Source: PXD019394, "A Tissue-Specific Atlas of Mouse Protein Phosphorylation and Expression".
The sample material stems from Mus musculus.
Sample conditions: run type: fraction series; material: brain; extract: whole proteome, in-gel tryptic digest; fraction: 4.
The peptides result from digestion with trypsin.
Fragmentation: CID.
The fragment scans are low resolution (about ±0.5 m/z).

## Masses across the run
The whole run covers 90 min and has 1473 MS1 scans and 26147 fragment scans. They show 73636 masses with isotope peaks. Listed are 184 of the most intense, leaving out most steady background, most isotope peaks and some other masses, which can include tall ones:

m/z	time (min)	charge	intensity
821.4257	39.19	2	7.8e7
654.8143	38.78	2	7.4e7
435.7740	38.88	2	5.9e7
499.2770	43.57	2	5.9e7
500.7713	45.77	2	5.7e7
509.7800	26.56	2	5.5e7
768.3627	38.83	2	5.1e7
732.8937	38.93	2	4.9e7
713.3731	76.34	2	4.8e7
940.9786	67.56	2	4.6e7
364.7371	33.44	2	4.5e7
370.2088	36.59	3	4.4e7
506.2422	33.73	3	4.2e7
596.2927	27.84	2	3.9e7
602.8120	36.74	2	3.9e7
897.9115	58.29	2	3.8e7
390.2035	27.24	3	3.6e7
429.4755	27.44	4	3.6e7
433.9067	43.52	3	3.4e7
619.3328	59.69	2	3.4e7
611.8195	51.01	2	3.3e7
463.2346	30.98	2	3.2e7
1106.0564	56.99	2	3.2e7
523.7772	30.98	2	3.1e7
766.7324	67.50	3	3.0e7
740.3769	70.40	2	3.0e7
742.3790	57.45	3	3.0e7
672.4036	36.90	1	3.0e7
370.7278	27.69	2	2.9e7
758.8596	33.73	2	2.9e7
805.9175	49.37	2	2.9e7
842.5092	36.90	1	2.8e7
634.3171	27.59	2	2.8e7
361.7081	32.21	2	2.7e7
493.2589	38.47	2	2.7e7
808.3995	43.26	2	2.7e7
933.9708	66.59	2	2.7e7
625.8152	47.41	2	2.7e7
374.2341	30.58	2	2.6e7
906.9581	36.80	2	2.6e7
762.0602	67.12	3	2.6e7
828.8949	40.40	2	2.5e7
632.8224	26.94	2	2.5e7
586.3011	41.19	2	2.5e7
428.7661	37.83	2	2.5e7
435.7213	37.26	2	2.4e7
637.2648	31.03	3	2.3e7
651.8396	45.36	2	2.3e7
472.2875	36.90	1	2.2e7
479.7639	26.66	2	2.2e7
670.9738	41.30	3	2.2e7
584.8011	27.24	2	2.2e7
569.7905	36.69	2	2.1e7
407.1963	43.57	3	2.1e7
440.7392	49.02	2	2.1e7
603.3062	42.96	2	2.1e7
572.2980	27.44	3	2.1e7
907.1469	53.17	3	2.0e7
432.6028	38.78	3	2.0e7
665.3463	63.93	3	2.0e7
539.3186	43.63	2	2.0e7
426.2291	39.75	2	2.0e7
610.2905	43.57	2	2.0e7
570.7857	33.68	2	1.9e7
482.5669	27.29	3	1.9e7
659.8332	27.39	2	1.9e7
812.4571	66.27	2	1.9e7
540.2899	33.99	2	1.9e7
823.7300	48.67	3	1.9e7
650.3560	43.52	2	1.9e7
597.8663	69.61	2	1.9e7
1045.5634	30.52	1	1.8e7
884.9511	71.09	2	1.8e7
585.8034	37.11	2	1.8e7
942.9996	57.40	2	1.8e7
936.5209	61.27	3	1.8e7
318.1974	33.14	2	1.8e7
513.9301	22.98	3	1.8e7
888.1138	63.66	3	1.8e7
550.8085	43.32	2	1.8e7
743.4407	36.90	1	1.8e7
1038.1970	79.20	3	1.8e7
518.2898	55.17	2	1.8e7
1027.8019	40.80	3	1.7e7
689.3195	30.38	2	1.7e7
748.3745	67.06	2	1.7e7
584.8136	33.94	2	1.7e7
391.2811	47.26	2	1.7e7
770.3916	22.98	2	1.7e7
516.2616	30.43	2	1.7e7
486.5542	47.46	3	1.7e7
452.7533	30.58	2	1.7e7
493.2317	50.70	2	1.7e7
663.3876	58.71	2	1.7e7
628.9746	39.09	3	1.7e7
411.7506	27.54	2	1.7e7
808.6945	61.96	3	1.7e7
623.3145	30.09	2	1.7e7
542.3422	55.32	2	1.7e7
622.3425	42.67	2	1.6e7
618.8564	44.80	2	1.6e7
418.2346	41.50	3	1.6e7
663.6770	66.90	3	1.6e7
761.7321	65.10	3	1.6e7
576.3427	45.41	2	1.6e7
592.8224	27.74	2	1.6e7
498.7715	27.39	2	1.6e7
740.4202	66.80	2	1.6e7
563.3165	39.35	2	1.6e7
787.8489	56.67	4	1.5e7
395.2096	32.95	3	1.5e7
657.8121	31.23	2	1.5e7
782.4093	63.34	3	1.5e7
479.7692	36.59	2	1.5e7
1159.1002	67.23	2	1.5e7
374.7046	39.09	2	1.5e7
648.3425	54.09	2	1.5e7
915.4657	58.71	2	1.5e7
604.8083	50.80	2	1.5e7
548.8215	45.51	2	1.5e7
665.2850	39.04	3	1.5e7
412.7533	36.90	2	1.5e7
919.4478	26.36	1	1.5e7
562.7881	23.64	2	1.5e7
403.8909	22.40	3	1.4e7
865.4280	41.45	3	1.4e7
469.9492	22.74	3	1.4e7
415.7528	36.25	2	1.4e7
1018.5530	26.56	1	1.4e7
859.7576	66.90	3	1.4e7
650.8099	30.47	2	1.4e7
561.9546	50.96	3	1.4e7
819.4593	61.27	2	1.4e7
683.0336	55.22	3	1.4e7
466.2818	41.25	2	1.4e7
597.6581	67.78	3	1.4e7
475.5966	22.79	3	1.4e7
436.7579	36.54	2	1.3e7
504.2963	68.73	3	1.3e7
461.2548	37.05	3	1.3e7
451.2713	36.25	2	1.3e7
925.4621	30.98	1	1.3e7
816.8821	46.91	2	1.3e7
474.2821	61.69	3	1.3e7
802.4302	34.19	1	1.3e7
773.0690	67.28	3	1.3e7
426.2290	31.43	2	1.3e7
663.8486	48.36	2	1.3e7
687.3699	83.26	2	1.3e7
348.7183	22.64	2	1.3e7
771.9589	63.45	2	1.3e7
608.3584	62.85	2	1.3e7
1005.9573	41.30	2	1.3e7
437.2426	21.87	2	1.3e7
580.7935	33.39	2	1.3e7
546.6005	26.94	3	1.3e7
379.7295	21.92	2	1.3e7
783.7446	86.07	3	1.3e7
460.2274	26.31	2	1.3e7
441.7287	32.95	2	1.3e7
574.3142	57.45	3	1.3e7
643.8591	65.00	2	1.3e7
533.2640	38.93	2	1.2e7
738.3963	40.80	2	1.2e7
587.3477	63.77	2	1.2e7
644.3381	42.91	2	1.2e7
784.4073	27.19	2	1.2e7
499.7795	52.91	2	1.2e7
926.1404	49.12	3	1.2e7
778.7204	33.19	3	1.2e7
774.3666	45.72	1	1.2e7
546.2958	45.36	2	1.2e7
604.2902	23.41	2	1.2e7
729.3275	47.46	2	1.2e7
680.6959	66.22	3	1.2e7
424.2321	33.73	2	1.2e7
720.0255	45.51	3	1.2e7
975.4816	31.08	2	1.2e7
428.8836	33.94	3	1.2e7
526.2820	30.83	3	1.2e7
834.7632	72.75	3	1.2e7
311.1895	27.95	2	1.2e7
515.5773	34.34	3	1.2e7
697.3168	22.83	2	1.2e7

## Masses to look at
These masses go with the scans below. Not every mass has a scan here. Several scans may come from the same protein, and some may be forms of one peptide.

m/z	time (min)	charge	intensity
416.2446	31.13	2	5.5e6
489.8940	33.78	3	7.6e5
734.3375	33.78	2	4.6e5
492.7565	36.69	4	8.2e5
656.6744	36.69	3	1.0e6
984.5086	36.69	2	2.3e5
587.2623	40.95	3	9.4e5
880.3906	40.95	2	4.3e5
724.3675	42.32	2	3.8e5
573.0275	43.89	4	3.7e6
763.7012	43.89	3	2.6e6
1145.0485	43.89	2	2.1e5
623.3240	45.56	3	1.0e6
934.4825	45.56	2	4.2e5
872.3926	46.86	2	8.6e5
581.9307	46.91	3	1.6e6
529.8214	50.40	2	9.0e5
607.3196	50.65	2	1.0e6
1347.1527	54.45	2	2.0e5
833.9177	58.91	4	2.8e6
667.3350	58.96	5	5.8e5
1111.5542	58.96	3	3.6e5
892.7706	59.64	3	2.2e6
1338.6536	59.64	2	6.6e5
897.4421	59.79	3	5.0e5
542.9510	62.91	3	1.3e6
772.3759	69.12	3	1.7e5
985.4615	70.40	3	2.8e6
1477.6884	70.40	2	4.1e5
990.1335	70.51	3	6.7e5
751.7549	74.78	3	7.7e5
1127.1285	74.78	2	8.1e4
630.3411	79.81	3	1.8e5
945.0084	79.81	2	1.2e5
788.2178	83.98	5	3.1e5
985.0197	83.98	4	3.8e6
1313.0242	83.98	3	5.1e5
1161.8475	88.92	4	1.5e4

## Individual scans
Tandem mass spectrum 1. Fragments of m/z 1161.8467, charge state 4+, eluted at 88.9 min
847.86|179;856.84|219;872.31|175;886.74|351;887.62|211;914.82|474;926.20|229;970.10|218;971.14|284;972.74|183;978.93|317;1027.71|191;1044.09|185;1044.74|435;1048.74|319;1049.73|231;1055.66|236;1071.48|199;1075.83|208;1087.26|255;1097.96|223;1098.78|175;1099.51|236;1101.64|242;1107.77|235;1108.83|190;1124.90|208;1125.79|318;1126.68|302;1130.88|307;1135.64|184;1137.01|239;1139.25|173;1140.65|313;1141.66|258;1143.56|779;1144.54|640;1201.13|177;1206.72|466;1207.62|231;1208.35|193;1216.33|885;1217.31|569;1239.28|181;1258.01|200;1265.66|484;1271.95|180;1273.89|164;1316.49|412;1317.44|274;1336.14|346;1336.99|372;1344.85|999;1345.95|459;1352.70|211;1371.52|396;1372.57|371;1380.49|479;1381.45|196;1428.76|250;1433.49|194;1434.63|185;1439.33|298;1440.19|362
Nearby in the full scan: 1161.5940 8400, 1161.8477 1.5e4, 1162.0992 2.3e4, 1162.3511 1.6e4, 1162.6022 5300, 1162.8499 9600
Top hit: TNIPFLQNVLNNQQFLAGTVDTQFIDENPELFQLRPAQN(+0.98)R 25% or TNIPFLQNVLNNQQFLAGTVDTQFIDEN(+0.98)PELFQLRPAQNR 25% or TNIPFLQNVLNNQQFLAGTVDTQFIDENPELFQLRPAQNR with an M+1 precursor 10% or TNIPFLQNVLNNQQFLAGTVDTQFIDENPELFQ(+0.98)LRPAQNR 10%
Labelled peaks for the first candidate:
ion	m/z
y(16)++	971.14
b(9)	1027.71
b(10)	1140.65
b(10) isotope	1141.66
y(22)++	1316.49
b(24)++	1352.70
y(24)++	1380.49

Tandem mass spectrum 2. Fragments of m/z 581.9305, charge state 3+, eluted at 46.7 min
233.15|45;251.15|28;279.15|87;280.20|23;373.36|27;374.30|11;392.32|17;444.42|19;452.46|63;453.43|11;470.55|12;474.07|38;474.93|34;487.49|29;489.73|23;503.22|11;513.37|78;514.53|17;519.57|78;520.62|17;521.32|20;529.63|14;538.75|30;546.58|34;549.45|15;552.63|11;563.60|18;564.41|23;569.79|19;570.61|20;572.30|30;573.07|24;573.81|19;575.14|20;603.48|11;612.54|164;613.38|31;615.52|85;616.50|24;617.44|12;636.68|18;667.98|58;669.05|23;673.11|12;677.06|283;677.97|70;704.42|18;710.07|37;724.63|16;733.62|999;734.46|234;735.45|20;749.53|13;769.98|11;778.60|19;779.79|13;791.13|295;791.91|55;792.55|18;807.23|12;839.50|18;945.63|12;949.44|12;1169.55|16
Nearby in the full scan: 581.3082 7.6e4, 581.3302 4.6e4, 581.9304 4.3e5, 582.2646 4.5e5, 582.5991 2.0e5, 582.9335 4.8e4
Top hit: YDIEFEDKEMAPEK 99%
Labelled peaks:
ion	m/z
a(2)	251.15
b(2)	279.15
y(3)	373.36
b(4)	521.32
y(9)++	538.75
y(5)	575.14
y(10)++	612.54
y(11)-H2O++	667.98
y(11)++	677.06
y(12)++	733.62
y(13)++	791.13

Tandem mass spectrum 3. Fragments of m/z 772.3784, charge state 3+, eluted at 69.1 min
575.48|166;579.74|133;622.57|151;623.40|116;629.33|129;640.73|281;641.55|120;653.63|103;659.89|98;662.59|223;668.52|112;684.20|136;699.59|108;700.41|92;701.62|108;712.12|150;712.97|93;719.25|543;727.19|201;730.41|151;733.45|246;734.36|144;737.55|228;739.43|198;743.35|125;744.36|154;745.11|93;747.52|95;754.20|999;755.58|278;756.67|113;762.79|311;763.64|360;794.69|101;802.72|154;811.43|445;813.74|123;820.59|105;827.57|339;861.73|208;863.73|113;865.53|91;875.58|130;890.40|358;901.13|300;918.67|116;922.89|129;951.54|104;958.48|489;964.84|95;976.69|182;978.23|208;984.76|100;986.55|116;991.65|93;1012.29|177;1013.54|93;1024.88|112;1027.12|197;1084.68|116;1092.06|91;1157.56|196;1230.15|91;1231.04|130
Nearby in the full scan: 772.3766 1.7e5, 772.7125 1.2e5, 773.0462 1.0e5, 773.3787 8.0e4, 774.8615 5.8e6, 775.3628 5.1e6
Top hit: VTFTC(+57.02)QASFDPSLQASITWR 90%
Labelled peaks:
ion	m/z
y(4)	575.48
y(5)	662.59
b(13)-H2O++	719.25
y(6)	733.45
y(6) isotope	734.36
b(6)	737.55
b(15)++	827.57
y(7)	861.73
b(18)++	978.23
y(17)++	984.76
b(10)	1157.56

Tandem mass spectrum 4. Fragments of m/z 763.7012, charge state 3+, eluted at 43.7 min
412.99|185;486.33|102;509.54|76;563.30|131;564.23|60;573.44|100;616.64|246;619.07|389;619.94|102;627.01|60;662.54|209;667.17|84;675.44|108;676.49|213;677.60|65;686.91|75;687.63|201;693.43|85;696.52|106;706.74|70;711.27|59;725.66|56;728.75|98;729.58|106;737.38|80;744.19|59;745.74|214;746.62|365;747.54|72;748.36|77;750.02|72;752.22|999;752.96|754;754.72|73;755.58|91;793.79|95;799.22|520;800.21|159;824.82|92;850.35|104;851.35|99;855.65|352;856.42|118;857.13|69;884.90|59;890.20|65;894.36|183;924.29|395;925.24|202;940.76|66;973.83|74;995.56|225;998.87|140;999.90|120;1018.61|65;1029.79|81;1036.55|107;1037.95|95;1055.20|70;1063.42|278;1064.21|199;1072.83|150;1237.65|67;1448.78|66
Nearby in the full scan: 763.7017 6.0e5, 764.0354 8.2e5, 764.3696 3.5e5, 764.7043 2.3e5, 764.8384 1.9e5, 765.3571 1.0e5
Top hit: QSQVHLSWSPAEDHNSPIEK 99%
Labelled peaks:
ion	m/z
y(7)++ or y(11)+++	412.99
y(4)	486.33
b(5)-NH3	563.30
b(5)-NH3 isotope	564.23
y(5)	573.44
y(16)+++	616.64
y(11)++	619.07
y(12)++	662.54
b(6)-H2O	675.44
b(6)	693.43
y(13)-H2O++	746.62
y(13)++	755.58
y(14)++	799.22
y(15)++	855.65
y(16)++	924.29
y(17)++	973.83
b(9)-NH3	1036.55
y(18)++	1037.95

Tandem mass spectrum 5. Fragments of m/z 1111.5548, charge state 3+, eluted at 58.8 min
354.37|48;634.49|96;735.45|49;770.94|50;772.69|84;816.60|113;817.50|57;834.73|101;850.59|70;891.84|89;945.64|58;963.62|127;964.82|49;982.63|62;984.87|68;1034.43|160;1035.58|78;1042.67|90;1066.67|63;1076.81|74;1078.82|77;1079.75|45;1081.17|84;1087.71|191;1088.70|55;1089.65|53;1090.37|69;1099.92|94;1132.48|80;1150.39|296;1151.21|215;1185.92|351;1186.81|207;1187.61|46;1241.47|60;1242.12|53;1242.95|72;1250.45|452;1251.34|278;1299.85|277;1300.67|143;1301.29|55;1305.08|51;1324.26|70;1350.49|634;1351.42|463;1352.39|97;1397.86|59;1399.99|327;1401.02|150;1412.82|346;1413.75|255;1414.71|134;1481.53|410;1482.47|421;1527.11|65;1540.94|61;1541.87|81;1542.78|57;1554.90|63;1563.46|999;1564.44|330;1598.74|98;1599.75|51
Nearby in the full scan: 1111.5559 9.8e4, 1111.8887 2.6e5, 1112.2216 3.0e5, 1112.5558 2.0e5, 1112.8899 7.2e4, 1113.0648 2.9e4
Top hit: HAYYVTVEAAPYWLQKPQSHLYGPGETAR 99%
Labelled peaks:
ion	m/z
b(3)-H2O	354.37
b(5)	634.49
b(6)	735.45
y(14)++	770.94
b(7)-H2O	816.60
b(7)-H2O isotope	817.50
b(7) or y(15)++	834.73
y(8)	850.59
y(16)++	891.84
y(9) or b(8)	963.62
y(17)++	984.87
b(9)	1034.43
b(9) isotope	1035.58
y(27)+++	1042.67
b(10)-H2O	1087.71
b(10)-H2O isotope	1088.70
y(20)++	1150.39
y(21)++ or b(20)++	1185.92
y(22)++	1250.45
y(23)++	1299.85
y(24)++	1350.49
y(25)++	1399.99
y(13)	1412.82
y(13) isotope	1413.75
y(26)++	1481.53
y(14)	1540.94
y(28)++	1598.74

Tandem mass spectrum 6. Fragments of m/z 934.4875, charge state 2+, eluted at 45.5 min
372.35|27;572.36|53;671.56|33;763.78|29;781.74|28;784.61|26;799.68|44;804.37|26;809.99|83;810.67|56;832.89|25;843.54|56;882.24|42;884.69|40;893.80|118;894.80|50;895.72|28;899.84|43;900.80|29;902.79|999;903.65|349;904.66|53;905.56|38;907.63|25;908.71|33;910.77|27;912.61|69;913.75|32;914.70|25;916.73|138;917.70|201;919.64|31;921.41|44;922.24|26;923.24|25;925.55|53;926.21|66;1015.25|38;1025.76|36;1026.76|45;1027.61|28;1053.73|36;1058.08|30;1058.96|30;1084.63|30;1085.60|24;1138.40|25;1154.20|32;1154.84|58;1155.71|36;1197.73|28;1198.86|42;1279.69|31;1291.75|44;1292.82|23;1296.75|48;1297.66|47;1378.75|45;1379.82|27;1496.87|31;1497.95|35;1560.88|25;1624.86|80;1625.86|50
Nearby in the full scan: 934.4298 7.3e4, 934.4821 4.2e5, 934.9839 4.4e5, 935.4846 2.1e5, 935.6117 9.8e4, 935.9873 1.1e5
Top hit: LGTAM(+15.99)SHEIQLVAEGAPK 99%
Labelled peaks:
ion	m/z
y(4)	372.35
y(6)	572.36
y(7)	671.56
y(8)	784.61
b(8)	843.54
y(9)	912.61
y(9) isotope	913.75
precursor-H2O++	925.55
y(10)	1025.76
b(10)	1084.63
b(10) isotope	1085.60
y(11)	1154.84
y(11) isotope	1155.71
b(11)	1197.73
b(12)-NH3	1279.69
y(12)	1291.75
y(12) isotope	1292.82
b(12)	1296.75
b(12) isotope	1297.66
y(13)	1378.75
y(13) isotope	1379.82
b(14)	1496.87
b(14) isotope	1497.95
b(16)	1624.86
b(16) isotope	1625.86

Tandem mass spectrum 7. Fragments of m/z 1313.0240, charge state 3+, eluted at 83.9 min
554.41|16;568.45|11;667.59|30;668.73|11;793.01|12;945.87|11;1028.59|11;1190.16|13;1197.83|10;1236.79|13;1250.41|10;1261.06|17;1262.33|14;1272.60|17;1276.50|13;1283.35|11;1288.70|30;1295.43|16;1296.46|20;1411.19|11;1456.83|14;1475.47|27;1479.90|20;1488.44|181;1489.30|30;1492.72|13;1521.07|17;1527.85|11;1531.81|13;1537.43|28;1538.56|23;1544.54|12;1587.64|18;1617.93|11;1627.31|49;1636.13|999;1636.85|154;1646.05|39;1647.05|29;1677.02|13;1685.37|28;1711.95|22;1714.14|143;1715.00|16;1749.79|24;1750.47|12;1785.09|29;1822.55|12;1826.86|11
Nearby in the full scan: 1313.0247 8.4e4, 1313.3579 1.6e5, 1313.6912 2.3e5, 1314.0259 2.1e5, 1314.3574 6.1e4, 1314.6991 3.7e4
Top hit: AIAIAAGVPVVPGTDSPISSLHEAHEFSNTFGFPIIFK 90%
Labelled peaks:
ion	m/z
b(8)	667.59
b(8) isotope	668.73
y(27)++	1488.44
y(30)++	1636.13
y(31)++	1685.37
y(32)++	1714.14
y(33)++	1749.79
y(34)++	1785.09

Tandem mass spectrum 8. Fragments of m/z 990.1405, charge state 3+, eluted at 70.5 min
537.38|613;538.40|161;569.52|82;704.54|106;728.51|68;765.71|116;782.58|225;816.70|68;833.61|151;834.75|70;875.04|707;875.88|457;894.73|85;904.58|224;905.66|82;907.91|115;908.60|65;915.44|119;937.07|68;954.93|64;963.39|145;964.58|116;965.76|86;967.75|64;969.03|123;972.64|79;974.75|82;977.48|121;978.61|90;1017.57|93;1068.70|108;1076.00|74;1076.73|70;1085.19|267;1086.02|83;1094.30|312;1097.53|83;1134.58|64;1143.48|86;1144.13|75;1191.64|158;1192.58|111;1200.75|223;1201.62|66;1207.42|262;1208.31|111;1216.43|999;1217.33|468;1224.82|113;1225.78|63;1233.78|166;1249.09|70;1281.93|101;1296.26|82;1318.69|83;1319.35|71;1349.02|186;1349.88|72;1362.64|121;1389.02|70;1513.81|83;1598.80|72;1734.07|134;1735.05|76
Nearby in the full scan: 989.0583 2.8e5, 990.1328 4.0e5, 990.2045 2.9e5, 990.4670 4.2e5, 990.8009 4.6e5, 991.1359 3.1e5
Top hit: TLQLLNVGEEDDGEYTC(+71.04)LAENSLGSAR 40%
Labelled peaks:
ion	m/z
b(5)	569.52
y(7)	704.54
y(13)++	728.51
b(7)-NH3	765.71
b(7)	782.58
y(8)	833.61
y(8) isotope	834.75
y(9)	904.58
y(9) isotope	905.66
b(17)-H2O++	967.75
y(10)	1017.57
b(19)++	1068.70
y(20)-H2O++	1085.19
y(20)++	1094.30
b(10)	1097.53
y(21)-H2O++	1134.58
y(21)++	1143.48
y(11)	1191.64
y(11) isotope	1192.58
y(22)++	1200.75
b(22)-H2O++	1224.82
b(22)++	1233.78
b(24)++	1318.69
b(26)-H2O++	1389.02
b(14)	1513.81

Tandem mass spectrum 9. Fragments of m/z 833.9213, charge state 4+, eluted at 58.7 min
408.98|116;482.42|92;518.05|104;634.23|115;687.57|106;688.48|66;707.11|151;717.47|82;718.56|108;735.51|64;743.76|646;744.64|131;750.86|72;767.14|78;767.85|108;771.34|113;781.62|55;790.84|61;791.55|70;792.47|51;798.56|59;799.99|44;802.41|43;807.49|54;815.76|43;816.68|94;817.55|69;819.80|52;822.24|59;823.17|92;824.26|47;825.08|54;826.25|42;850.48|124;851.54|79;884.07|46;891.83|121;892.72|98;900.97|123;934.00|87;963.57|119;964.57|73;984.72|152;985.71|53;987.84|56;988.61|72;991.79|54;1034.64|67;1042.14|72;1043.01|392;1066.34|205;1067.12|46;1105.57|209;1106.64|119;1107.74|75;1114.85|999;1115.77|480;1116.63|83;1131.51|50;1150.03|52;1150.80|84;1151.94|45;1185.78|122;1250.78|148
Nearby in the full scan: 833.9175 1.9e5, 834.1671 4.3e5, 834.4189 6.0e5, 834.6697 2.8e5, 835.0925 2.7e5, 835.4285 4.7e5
The same neutral mass as scan 5, in a different charge state and at about the same time. Shared peaks include that scan's b(5), b(6), b(9), y(8), y(14)++, y(16)++ and y(17)++.
Top hit: HAYYVTVEAAPYWLQKPQSHLYGPGETAR 99%
Labelled peaks:
ion	m/z
b(8)++ or y(9)++	482.42
b(9)++	518.05
b(5)	634.23
y(13)++	707.11
b(6)-H2O	717.47
b(6)	735.51
y(19)+++	743.76
y(14)++	771.34
y(8)	850.48
y(8) isotope	851.54
y(16)++	891.83
y(9) or b(8)	963.57
y(17)++	984.72
b(9)	1034.64
y(18)++	1066.34
b(10)	1105.57
b(10) isotope	1106.64
y(19)++	1114.85
y(21)++ or b(20)++	1185.78

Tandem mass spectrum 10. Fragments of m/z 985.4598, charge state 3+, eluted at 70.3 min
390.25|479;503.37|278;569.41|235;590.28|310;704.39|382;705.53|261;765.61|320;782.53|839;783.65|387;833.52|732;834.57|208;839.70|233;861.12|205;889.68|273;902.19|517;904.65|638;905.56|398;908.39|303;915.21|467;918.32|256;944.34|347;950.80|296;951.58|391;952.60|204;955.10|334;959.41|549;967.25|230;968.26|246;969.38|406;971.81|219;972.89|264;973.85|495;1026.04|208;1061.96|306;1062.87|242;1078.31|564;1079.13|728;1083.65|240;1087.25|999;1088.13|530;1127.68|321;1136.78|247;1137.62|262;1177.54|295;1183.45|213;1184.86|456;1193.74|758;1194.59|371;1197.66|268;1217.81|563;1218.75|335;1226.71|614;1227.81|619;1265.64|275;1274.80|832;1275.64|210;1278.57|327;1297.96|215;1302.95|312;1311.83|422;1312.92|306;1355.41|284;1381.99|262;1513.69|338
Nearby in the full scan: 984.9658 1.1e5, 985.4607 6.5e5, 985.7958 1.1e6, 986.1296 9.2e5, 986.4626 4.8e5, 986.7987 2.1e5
Top hit: TLQLLNVGEEDDGEYTC(+57.02)LAENSLGSAR 99%
Labelled peaks:
ion	m/z
y(4)	390.25
y(5)	503.37
b(5)	569.41
y(6)	590.28
y(7)	704.39
b(7)	782.53
b(7) isotope	783.65
y(8)	833.52
y(8) isotope	834.57
b(16)++	889.68
y(9)	904.65
y(9) isotope	905.56
b(9)-NH3	951.58
b(9)-NH3 isotope	952.60
b(17)++	969.38
b(18)++	1026.04
b(19)++	1061.96
y(20)++	1087.25
y(21)++	1136.78
y(11)	1177.54
b(21)++	1183.45
y(22)++	1193.74
b(22)-H2O++	1217.81
b(22)++	1226.71
y(12)	1278.57
b(24)++	1311.83
b(25)++	1355.41
b(14)	1513.69

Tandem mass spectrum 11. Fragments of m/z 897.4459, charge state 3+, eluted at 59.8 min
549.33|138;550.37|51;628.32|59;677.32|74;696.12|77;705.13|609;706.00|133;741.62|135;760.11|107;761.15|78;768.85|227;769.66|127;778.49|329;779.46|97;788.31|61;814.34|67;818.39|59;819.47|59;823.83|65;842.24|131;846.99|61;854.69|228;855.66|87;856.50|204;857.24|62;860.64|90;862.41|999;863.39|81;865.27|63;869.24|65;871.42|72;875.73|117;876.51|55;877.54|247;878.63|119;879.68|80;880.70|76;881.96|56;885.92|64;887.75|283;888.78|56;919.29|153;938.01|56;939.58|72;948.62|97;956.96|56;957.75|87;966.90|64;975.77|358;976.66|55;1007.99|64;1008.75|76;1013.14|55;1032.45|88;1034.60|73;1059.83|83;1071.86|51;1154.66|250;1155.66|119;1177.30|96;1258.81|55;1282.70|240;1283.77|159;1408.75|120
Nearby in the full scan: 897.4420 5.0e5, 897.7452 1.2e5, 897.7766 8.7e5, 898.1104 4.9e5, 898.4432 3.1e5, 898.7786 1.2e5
Top hit: IEQGSLILSNVQPTDTMVTQC(+57.02)EAR 90%
Labelled peaks:
ion	m/z
b(6)	628.32
y(12)++	705.13
b(7)	741.62
y(13)-H2O++	760.11
y(13)++	768.85
y(14)++	818.39
b(8)	854.69
b(8) isotope	855.66
y(15)++	875.73
y(16)++	919.29
y(17)++	975.77
y(18)++	1032.45
b(11)	1154.66
b(11) isotope	1155.66
b(23)++	1258.81
b(12)	1282.70
b(12) isotope	1283.77
y(12)	1408.75

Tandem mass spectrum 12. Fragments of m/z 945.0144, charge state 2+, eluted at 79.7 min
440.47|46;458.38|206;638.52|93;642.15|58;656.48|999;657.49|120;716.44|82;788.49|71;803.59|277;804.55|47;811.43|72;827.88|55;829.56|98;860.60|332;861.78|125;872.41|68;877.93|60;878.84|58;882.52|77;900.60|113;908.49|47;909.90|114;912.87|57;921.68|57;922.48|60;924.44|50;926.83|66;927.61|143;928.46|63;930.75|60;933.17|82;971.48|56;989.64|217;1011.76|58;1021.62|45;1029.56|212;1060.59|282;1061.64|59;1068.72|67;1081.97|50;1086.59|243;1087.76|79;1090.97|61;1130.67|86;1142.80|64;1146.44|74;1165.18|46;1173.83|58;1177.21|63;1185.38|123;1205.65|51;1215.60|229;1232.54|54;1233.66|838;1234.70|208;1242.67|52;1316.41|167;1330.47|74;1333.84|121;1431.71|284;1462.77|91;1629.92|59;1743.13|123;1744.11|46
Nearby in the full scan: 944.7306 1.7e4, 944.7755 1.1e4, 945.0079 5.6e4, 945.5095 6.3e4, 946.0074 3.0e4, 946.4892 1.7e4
Top hit: SLILEC(+57.02)IAEGFPTPTIK 99%
Labelled peaks:
ion	m/z
y(4)-H2O	440.47
y(4)	458.38
y(6)-H2O	638.52
y(6)	656.48
y(6) isotope	657.49
b(6)	716.44
y(14)++	788.49
y(7)	803.59
y(7) isotope	804.55
b(7)-H2O	811.43
b(7)	829.56
y(8)	860.60
y(8) isotope	861.78
b(8)-H2O	882.52
b(8)	900.60
y(9)	989.64
b(9)	1029.56
y(10)	1060.59
y(10) isotope	1061.64
b(10)-H2O	1068.72
b(10)	1086.59
b(10) isotope	1087.76
y(11)	1173.83
a(11)	1205.65
b(11)-H2O	1215.60
b(11)	1233.66
b(11) isotope	1234.70
y(12)	1333.84
b(13)	1431.71
y(13)	1462.77
b(15)	1629.92
b(16)	1743.13
b(16) isotope	1744.11

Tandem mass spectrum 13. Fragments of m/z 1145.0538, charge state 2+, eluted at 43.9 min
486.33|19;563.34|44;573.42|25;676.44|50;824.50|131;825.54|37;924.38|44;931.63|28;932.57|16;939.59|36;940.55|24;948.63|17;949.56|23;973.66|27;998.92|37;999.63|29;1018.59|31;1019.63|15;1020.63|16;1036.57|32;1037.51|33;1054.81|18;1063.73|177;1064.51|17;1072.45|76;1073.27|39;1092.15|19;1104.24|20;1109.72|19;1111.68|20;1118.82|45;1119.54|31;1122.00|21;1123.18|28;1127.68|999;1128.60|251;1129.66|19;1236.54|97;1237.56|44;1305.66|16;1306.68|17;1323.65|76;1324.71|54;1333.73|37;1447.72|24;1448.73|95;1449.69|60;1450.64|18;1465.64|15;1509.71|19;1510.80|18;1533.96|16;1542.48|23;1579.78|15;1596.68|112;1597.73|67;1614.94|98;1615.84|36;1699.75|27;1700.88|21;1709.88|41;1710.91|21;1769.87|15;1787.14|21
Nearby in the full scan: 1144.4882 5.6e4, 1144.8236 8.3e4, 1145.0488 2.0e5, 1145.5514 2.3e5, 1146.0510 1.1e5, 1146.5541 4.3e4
Same neutral mass as scan 4, at another charge and at about the same time. Recurring here: that scan's y(4), y(5), y(17)++ and y(18)++.
Top hit: QSQVHLSWSPAEDHNSPIEK 99%
Labelled peaks:
ion	m/z
y(4)	486.33
b(5)-NH3	563.34
y(5)	573.42
b(6)-NH3	676.44
y(7)	824.50
y(7) isotope	825.54
y(8)	939.59
y(8) isotope	940.55
b(8)-NH3	949.56
y(17)++	973.66
b(9)-NH3	1036.57
y(18)++	1037.51
y(11)	1236.54
y(11) isotope	1237.56
y(12)	1323.65
y(12) isotope	1324.71
b(12)-NH3	1333.73
b(13)-H2O	1447.72
b(13)-NH3	1448.73
b(13)-NH3 isotope	1449.69
y(14)	1596.68
y(14) isotope	1597.73
b(15)-NH3	1699.75
b(15)-NH3 isotope	1700.88
y(15)	1709.88
y(15) isotope	1710.91

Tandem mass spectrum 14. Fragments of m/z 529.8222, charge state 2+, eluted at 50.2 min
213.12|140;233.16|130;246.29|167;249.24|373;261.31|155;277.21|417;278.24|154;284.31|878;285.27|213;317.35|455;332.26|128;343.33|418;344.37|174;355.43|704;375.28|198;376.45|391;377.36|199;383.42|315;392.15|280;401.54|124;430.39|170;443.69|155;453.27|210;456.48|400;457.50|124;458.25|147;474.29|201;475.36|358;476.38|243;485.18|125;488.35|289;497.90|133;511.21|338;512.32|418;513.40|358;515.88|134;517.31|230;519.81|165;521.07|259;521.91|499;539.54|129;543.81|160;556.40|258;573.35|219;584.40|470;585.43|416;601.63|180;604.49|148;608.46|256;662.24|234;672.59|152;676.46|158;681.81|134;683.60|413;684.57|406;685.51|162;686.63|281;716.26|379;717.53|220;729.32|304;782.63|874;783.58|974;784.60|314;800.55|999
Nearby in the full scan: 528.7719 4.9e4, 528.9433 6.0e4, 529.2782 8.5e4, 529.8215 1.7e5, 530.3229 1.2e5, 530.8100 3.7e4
Top hit: IYVVQLPAR 99%
Labelled peaks:
ion	m/z
y(2)	246.29
a(2)	249.24
b(2)	277.21
y(3)	343.33
b(3)	376.45
y(7)++	392.15
y(4)	456.48
y(4) isotope	457.50
b(4)	475.36
precursor-H2O++	521.07
y(5)	584.40
y(6)	683.60
y(7)	782.63

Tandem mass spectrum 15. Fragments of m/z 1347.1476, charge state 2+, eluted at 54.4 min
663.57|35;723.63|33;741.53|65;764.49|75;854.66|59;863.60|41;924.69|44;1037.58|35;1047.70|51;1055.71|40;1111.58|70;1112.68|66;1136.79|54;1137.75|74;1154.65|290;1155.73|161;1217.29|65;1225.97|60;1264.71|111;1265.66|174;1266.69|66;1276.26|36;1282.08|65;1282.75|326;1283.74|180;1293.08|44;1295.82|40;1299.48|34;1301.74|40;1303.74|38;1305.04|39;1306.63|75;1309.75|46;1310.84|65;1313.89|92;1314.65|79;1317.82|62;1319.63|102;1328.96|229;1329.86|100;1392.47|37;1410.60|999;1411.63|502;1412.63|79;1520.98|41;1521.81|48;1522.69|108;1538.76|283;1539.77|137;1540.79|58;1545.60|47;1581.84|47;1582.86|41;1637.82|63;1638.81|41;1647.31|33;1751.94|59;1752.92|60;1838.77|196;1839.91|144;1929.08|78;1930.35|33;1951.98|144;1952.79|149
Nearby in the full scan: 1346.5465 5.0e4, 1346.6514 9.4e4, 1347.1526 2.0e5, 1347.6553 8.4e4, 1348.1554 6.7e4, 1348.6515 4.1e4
Top hit: IEQGSLILSNVQPSDTM(+15.99)VTQC(+57.02)EAR with an M+1 precursor 95%
Labelled peaks:
ion	m/z
y(5)	663.57
b(7)-H2O	723.63
b(7)	741.53
y(6)	764.49
b(8)	854.66
y(7)	863.60
b(9)-NH3	924.69
b(10)-H2O	1037.58
b(10)	1055.71
y(9)	1111.58
b(11)-H2O	1136.79
b(11)-NH3	1137.75
b(11)	1154.65
b(11) isotope	1155.73
b(12)-H2O	1264.71
b(12)-NH3	1265.66
b(12)-NH3 isotope	1266.69
b(12)	1282.75
b(12) isotope	1283.74
y(11)	1313.89
y(12)	1410.60
y(12) isotope	1411.63
y(13)-NH3	1521.81
y(13)	1538.76
y(13) isotope	1539.77
b(15)	1581.84
b(15) isotope	1582.86
y(14)	1637.82
y(14) isotope	1638.81
y(15)	1751.94
y(15) isotope	1752.92
y(16)	1838.77
y(16) isotope	1839.91
b(18)	1929.08
y(17)	1951.98
y(17) isotope	1952.79

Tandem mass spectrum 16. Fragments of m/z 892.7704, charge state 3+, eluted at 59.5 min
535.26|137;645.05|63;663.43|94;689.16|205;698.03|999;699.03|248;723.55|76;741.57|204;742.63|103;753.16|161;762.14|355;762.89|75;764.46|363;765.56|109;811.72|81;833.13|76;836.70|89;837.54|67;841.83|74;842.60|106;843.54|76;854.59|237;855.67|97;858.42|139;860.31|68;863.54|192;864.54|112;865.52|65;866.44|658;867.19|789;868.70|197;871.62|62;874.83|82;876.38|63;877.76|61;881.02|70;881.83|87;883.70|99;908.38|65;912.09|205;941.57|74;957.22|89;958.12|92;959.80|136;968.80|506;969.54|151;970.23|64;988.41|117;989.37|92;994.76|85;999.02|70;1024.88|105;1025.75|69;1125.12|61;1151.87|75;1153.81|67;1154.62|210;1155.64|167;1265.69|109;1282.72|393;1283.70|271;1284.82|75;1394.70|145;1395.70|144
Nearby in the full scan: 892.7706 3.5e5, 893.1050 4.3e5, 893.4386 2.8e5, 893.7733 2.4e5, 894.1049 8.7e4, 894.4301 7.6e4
Top hit: IEQGSLILSNVQPSDTMVTQC(+57.02)EAR 99%
Labelled peaks:
ion	m/z
y(4)	535.26
y(5)	663.43
y(12)++	698.03
b(7)-H2O	723.55
b(7)	741.57
b(7) isotope	742.63
y(13)++	762.14
y(6)	764.46
y(6) isotope	765.56
y(14)++	811.72
b(16)-H2O++	833.13
b(8)	854.59
b(8) isotope	855.67
y(7)	863.54
y(7) isotope	864.54
y(15)++	868.70
y(16)++	912.09
b(9)	941.57
b(18)++	957.22
y(17)++	968.80
y(8)	994.76
y(18)++	1024.88
y(20)++	1125.12
b(21)++	1151.87
y(21)++	1153.81
b(11)	1154.62
b(11) isotope	1155.64
y(12)	1394.70
y(12) isotope	1395.70

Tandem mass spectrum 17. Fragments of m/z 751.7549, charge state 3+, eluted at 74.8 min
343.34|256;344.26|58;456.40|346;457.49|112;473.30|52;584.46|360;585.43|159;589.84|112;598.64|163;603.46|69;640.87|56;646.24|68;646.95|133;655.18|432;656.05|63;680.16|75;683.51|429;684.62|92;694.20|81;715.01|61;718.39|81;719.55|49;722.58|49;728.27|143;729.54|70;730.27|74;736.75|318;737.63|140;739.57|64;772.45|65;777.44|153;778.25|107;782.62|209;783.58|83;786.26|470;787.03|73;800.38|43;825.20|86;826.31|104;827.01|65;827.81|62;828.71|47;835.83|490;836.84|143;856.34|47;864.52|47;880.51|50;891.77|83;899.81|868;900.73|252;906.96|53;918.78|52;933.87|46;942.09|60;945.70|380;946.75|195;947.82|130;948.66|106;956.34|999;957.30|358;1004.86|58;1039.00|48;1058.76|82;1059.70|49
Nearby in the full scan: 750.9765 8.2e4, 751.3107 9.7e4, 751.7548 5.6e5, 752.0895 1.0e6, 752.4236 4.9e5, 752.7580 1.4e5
Compared with scan 14, the neutral mass is about 1194.61 Da heavier. The peaks in common include that scan's y(3), y(4), y(5), y(6) and y(7).
Top hit: NQHGLLLANAYIYVVQLPAR 99%
Labelled peaks:
ion	m/z
y(3)	343.34
y(4)	456.40
y(4) isotope	457.49
y(5)	584.46
y(5) isotope	585.43
b(11)++	598.64
y(11)++	646.95
b(12)++	655.18
y(6)	683.51
y(6) isotope	684.62
b(13)++	736.75
y(13)++	739.57
y(7)	782.62
y(7) isotope	783.58
b(14)++	786.26
b(15)++	835.83
b(16)++	899.81
y(8)	945.70
y(8) isotope	946.75
b(17)++	956.34
b(18)++	1004.86
y(9)	1058.76
y(9) isotope	1059.70

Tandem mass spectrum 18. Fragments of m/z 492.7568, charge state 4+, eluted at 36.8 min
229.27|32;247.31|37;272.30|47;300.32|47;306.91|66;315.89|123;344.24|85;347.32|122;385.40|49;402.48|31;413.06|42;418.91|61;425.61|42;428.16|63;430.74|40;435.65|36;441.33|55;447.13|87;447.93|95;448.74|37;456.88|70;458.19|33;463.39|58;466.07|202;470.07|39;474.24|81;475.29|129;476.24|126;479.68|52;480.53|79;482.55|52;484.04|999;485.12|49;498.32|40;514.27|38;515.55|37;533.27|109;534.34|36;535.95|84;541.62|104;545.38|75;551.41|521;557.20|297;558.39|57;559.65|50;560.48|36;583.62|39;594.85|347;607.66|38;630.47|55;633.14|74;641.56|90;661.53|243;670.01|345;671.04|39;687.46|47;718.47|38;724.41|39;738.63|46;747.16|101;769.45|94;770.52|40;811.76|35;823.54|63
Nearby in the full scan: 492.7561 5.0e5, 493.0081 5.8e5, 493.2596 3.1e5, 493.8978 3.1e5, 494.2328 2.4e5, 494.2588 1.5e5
Top hit: WLQKPQSHLYGPGETAR 99%
Labelled peaks:
ion	m/z
b(2)	300.32
y(6)++	315.89
y(7)++	344.24
y(3)	347.32
b(11)+++	447.13
y(5)	533.27
y(5) isotope	534.34
b(14)+++ or y(10)-H2O++	541.62
y(15)+++	557.20
y(6)	630.47
b(10)++	641.56
b(11)++	670.01
y(7)	687.46
b(13)++	747.16

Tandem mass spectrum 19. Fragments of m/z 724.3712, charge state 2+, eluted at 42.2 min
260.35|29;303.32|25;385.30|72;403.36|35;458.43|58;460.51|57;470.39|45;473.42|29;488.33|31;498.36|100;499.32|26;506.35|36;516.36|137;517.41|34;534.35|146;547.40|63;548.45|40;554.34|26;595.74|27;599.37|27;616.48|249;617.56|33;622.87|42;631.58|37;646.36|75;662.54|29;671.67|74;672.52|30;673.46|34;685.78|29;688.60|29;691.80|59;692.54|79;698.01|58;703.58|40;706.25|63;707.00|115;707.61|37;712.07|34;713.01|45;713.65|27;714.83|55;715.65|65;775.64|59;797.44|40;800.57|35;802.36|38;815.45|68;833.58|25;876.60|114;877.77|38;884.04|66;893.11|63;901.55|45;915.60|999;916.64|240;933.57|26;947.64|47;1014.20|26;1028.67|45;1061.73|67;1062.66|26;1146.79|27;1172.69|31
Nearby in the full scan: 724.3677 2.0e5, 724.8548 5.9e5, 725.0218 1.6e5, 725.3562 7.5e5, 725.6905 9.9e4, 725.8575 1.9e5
Top hit: GEAENATEVSTVLK 99%
Labelled peaks:
ion	m/z
y(2)	260.35
y(4)	460.51
a(5)	473.42
y(5)	547.40
b(6)-H2O	554.34
b(7)	673.46
y(7)	775.64
b(8)	802.36
y(8)	876.60
y(8) isotope	877.77
b(9)	901.55
y(9)	947.64
y(10)	1061.73
y(10) isotope	1062.66
y(11)-H2O	1172.69

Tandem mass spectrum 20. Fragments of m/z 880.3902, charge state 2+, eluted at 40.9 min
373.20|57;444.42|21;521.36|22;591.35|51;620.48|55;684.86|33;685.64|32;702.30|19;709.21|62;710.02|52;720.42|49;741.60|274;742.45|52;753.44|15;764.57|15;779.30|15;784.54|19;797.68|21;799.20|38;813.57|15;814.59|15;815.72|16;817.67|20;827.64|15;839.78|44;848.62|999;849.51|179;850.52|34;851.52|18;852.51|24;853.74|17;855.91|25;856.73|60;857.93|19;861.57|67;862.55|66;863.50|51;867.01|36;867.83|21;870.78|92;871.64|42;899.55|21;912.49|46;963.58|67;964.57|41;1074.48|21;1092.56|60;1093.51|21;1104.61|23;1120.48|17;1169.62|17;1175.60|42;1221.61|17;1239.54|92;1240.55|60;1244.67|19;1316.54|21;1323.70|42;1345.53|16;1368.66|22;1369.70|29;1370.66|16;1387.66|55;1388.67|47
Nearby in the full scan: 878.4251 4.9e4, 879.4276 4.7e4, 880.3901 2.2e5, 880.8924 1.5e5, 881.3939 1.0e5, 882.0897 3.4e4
Relative to scan 2, the neutral mass is about 16.00 Da heavier. The peaks in common include scan 2's b(4) and y(3). Shifted by that mass, divided by the ion's charge: that scan's y(5) to 591.35, y(10)++ to 620.48, y(11)++ to 684.86, y(12)++ to 741.60.
Top hit: YDIEFEDKEM(+15.99)APEK 99%
Labelled peaks:
ion	m/z
y(3)	373.20
y(4)	444.42
b(4)	521.36
y(5)	591.35
y(10)++	620.48
y(11)++	684.86
y(6)	720.42
y(12)++	741.60
y(7)	848.62
y(7) isotope	849.51
b(7)	912.49
y(8)	963.58
y(8) isotope	964.57
y(9)-H2O	1074.48
y(9)	1092.56
y(9) isotope	1093.51
b(9)	1169.62
y(10)-H2O	1221.61
y(10)	1239.54
y(10) isotope	1240.55
b(10)	1316.54
y(11)	1368.66
b(11)-H2O	1369.70
b(11)	1387.66
b(11) isotope	1388.67

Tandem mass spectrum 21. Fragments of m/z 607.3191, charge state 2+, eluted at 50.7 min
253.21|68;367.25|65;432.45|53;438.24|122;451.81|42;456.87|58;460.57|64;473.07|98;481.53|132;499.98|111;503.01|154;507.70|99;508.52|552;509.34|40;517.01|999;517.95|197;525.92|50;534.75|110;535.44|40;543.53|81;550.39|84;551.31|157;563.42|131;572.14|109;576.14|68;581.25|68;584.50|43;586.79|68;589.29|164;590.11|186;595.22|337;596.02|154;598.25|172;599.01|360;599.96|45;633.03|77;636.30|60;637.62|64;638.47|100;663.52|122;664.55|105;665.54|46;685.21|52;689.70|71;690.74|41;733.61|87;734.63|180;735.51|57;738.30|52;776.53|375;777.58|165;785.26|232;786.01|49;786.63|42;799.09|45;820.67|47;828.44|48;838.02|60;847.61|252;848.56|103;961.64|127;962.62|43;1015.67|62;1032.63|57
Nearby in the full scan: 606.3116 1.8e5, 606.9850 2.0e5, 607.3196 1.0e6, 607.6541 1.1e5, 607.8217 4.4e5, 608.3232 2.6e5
Top hit: NQHGLLLANAY 99%
Labelled peaks:
ion	m/z
y(2)	253.21
y(3)	367.25
y(4)	438.24
b(9)++	481.53
b(10)++	517.01
b(5)	550.39
y(5)	551.31
precursor-H2O++	598.25
b(6)	663.52
b(7)	776.53
y(7)	777.58
b(8)	847.61
b(8) isotope	848.56
b(9)	961.64
b(9) isotope	962.62
b(10)-NH3	1015.67
b(10)	1032.63

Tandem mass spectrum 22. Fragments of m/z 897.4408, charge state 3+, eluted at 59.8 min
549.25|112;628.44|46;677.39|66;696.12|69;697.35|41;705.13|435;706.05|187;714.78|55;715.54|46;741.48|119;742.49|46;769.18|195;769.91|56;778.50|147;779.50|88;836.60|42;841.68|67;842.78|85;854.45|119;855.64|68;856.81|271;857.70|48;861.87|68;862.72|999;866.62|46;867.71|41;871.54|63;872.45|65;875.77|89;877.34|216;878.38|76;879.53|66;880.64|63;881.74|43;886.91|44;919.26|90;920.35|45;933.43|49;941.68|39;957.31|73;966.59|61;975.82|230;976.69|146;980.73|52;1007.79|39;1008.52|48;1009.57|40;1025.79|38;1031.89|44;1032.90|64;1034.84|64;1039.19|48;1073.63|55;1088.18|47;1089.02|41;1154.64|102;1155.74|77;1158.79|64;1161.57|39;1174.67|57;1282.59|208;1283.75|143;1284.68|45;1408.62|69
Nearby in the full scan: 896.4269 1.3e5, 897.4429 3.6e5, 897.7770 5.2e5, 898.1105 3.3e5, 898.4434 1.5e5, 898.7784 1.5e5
Against scan 16, the neutral mass is about 14.01 Da heavier. The peaks in common include scan 16's b(7), b(8), b(9) and b(11). Moved by the same mass: that scan's y(4) to 549.25, y(5) to 677.39, y(6) to 778.50, y(7) to 877.34, y(8) to 1008.52.
Top hit: IEQGSLILSNVQPSDTMVTQC(+71.04)EAR 70%
Labelled peaks:
ion	m/z
y(4)	549.25
b(6)	628.44
y(5)	677.39
y(12)++	705.13
b(7)	741.48
b(7) isotope	742.49
y(13)++	769.18
y(6)	778.50
y(6) isotope	779.50
b(8)	854.45
b(8) isotope	855.64
y(15)++	875.77
y(7)	877.34
y(7) isotope	878.38
y(16)++	919.26
b(9)	941.68
y(17)++	975.82
y(8)	1008.52
b(11)	1154.64
b(11) isotope	1155.74
b(12)	1282.59
b(12) isotope	1283.75
y(12)	1408.62

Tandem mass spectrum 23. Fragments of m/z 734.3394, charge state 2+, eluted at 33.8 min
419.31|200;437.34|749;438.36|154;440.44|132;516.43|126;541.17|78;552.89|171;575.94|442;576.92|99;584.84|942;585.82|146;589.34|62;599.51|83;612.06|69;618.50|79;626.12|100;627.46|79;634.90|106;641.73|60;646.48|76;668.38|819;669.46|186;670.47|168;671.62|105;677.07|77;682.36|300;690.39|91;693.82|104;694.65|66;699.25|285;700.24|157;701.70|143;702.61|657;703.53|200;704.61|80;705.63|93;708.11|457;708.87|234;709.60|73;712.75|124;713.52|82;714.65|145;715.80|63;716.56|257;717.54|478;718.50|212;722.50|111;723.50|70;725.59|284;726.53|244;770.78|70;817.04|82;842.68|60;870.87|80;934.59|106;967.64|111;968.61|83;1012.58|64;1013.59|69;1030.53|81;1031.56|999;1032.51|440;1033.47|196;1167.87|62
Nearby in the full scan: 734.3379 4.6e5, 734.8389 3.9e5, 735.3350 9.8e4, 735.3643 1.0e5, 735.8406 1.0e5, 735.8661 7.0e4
Top hit: WLHPSDPM(+15.99)PTDR 95%
Labelled peaks:
ion	m/z
b(3)-H2O	419.31
b(3)	437.34
b(3) isotope	438.36
y(9)++ or b(4)-H2O	516.43
y(10)++	584.84
precursor-H2O++	725.59
y(8)	934.59
y(9)-H2O	1013.59
y(9)	1031.56
y(9) isotope	1032.51

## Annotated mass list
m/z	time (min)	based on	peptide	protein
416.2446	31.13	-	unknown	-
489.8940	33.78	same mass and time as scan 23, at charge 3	WLHPSDPM(+15.99)PTDR	L1cam
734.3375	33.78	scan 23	WLHPSDPM(+15.99)PTDR	L1cam
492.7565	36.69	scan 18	WLQKPQSHLYGPGETAR	L1cam
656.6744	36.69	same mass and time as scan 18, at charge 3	WLQKPQSHLYGPGETAR	L1cam
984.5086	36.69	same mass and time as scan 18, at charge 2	WLQKPQSHLYGPGETAR	L1cam
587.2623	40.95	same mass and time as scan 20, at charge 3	YDIEFEDKEM(+15.99)APEK	L1cam
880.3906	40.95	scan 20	YDIEFEDKEM(+15.99)APEK	L1cam
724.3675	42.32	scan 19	GEAENATEVSTVLK	Pkn1
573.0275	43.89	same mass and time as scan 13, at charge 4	QSQVHLSWSPAEDHNSPIEK	L1cam
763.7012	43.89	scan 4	QSQVHLSWSPAEDHNSPIEK	L1cam
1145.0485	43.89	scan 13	QSQVHLSWSPAEDHNSPIEK	L1cam
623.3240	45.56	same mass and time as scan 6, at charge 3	LGTAM(+15.99)SHEIQLVAEGAPK	L1cam
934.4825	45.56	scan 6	LGTAM(+15.99)SHEIQLVAEGAPK	L1cam
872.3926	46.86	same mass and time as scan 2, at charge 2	YDIEFEDKEMAPEK	L1cam
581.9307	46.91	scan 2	YDIEFEDKEMAPEK	L1cam
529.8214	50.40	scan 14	IYVVQLPAR	L1cam
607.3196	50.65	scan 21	NQHGLLLANAY	L1cam
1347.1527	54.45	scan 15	IEQGSLILSNVQPSDTM(+15.99)VTQC(+57.02)EAR with an M+1 precursor	a variant or close relative of L1cam
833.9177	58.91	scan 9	HAYYVTVEAAPYWLQKPQSHLYGPGETAR	L1cam
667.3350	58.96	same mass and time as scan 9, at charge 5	HAYYVTVEAAPYWLQKPQSHLYGPGETAR	L1cam
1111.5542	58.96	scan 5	HAYYVTVEAAPYWLQKPQSHLYGPGETAR	L1cam
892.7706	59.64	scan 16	IEQGSLILSNVQPSDTMVTQC(+57.02)EAR	a variant or close relative of L1cam
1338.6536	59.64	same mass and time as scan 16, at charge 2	IEQGSLILSNVQPSDTMVTQC(+57.02)EAR	a variant or close relative of L1cam
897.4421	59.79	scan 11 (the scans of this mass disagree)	IEQGSLILSNVQPTDTMVTQC(+57.02)EAR	L1cam
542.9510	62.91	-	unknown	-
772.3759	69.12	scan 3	VTFTC(+57.02)QASFDPSLQASITWR	L1cam
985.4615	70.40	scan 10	TLQLLNVGEEDDGEYTC(+57.02)LAENSLGSAR	L1cam
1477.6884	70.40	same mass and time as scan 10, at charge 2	TLQLLNVGEEDDGEYTC(+57.02)LAENSLGSAR	L1cam
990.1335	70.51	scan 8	TLQLLNVGEEDDGEYTC(+71.04)LAENSLGSAR (only a guess)	L1cam, if the peptide is right
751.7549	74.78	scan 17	NQHGLLLANAYIYVVQLPAR	L1cam
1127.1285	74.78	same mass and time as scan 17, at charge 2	NQHGLLLANAYIYVVQLPAR	L1cam
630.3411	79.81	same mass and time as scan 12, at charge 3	SLILEC(+57.02)IAEGFPTPTIK	L1cam
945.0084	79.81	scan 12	SLILEC(+57.02)IAEGFPTPTIK	L1cam
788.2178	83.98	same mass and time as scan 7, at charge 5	AIAIAAGVPVVPGTDSPISSLHEAHEFSNTFGFPIIFK	Pc
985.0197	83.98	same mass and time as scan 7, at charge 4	AIAIAAGVPVVPGTDSPISSLHEAHEFSNTFGFPIIFK	Pc
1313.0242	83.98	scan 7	AIAIAAGVPVVPGTDSPISSLHEAHEFSNTFGFPIIFK	Pc
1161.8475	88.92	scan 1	TNIPFLQNVLNNQQFLAGTVDTQFIDENPELFQLRPAQN(+0.98)R (only a guess)	Pc, if the peptide is right

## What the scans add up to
- Scans 2, 3, 4, 5, 6, 9, 10, 11, 12, 13, 14, 15, 16, 17, 18, 20, 21 and 23: 14 peptides of Neural cell adhesion molecule L1 (L1cam, P11627) or of its close relatives. Scans 8 and 22 may belong here too.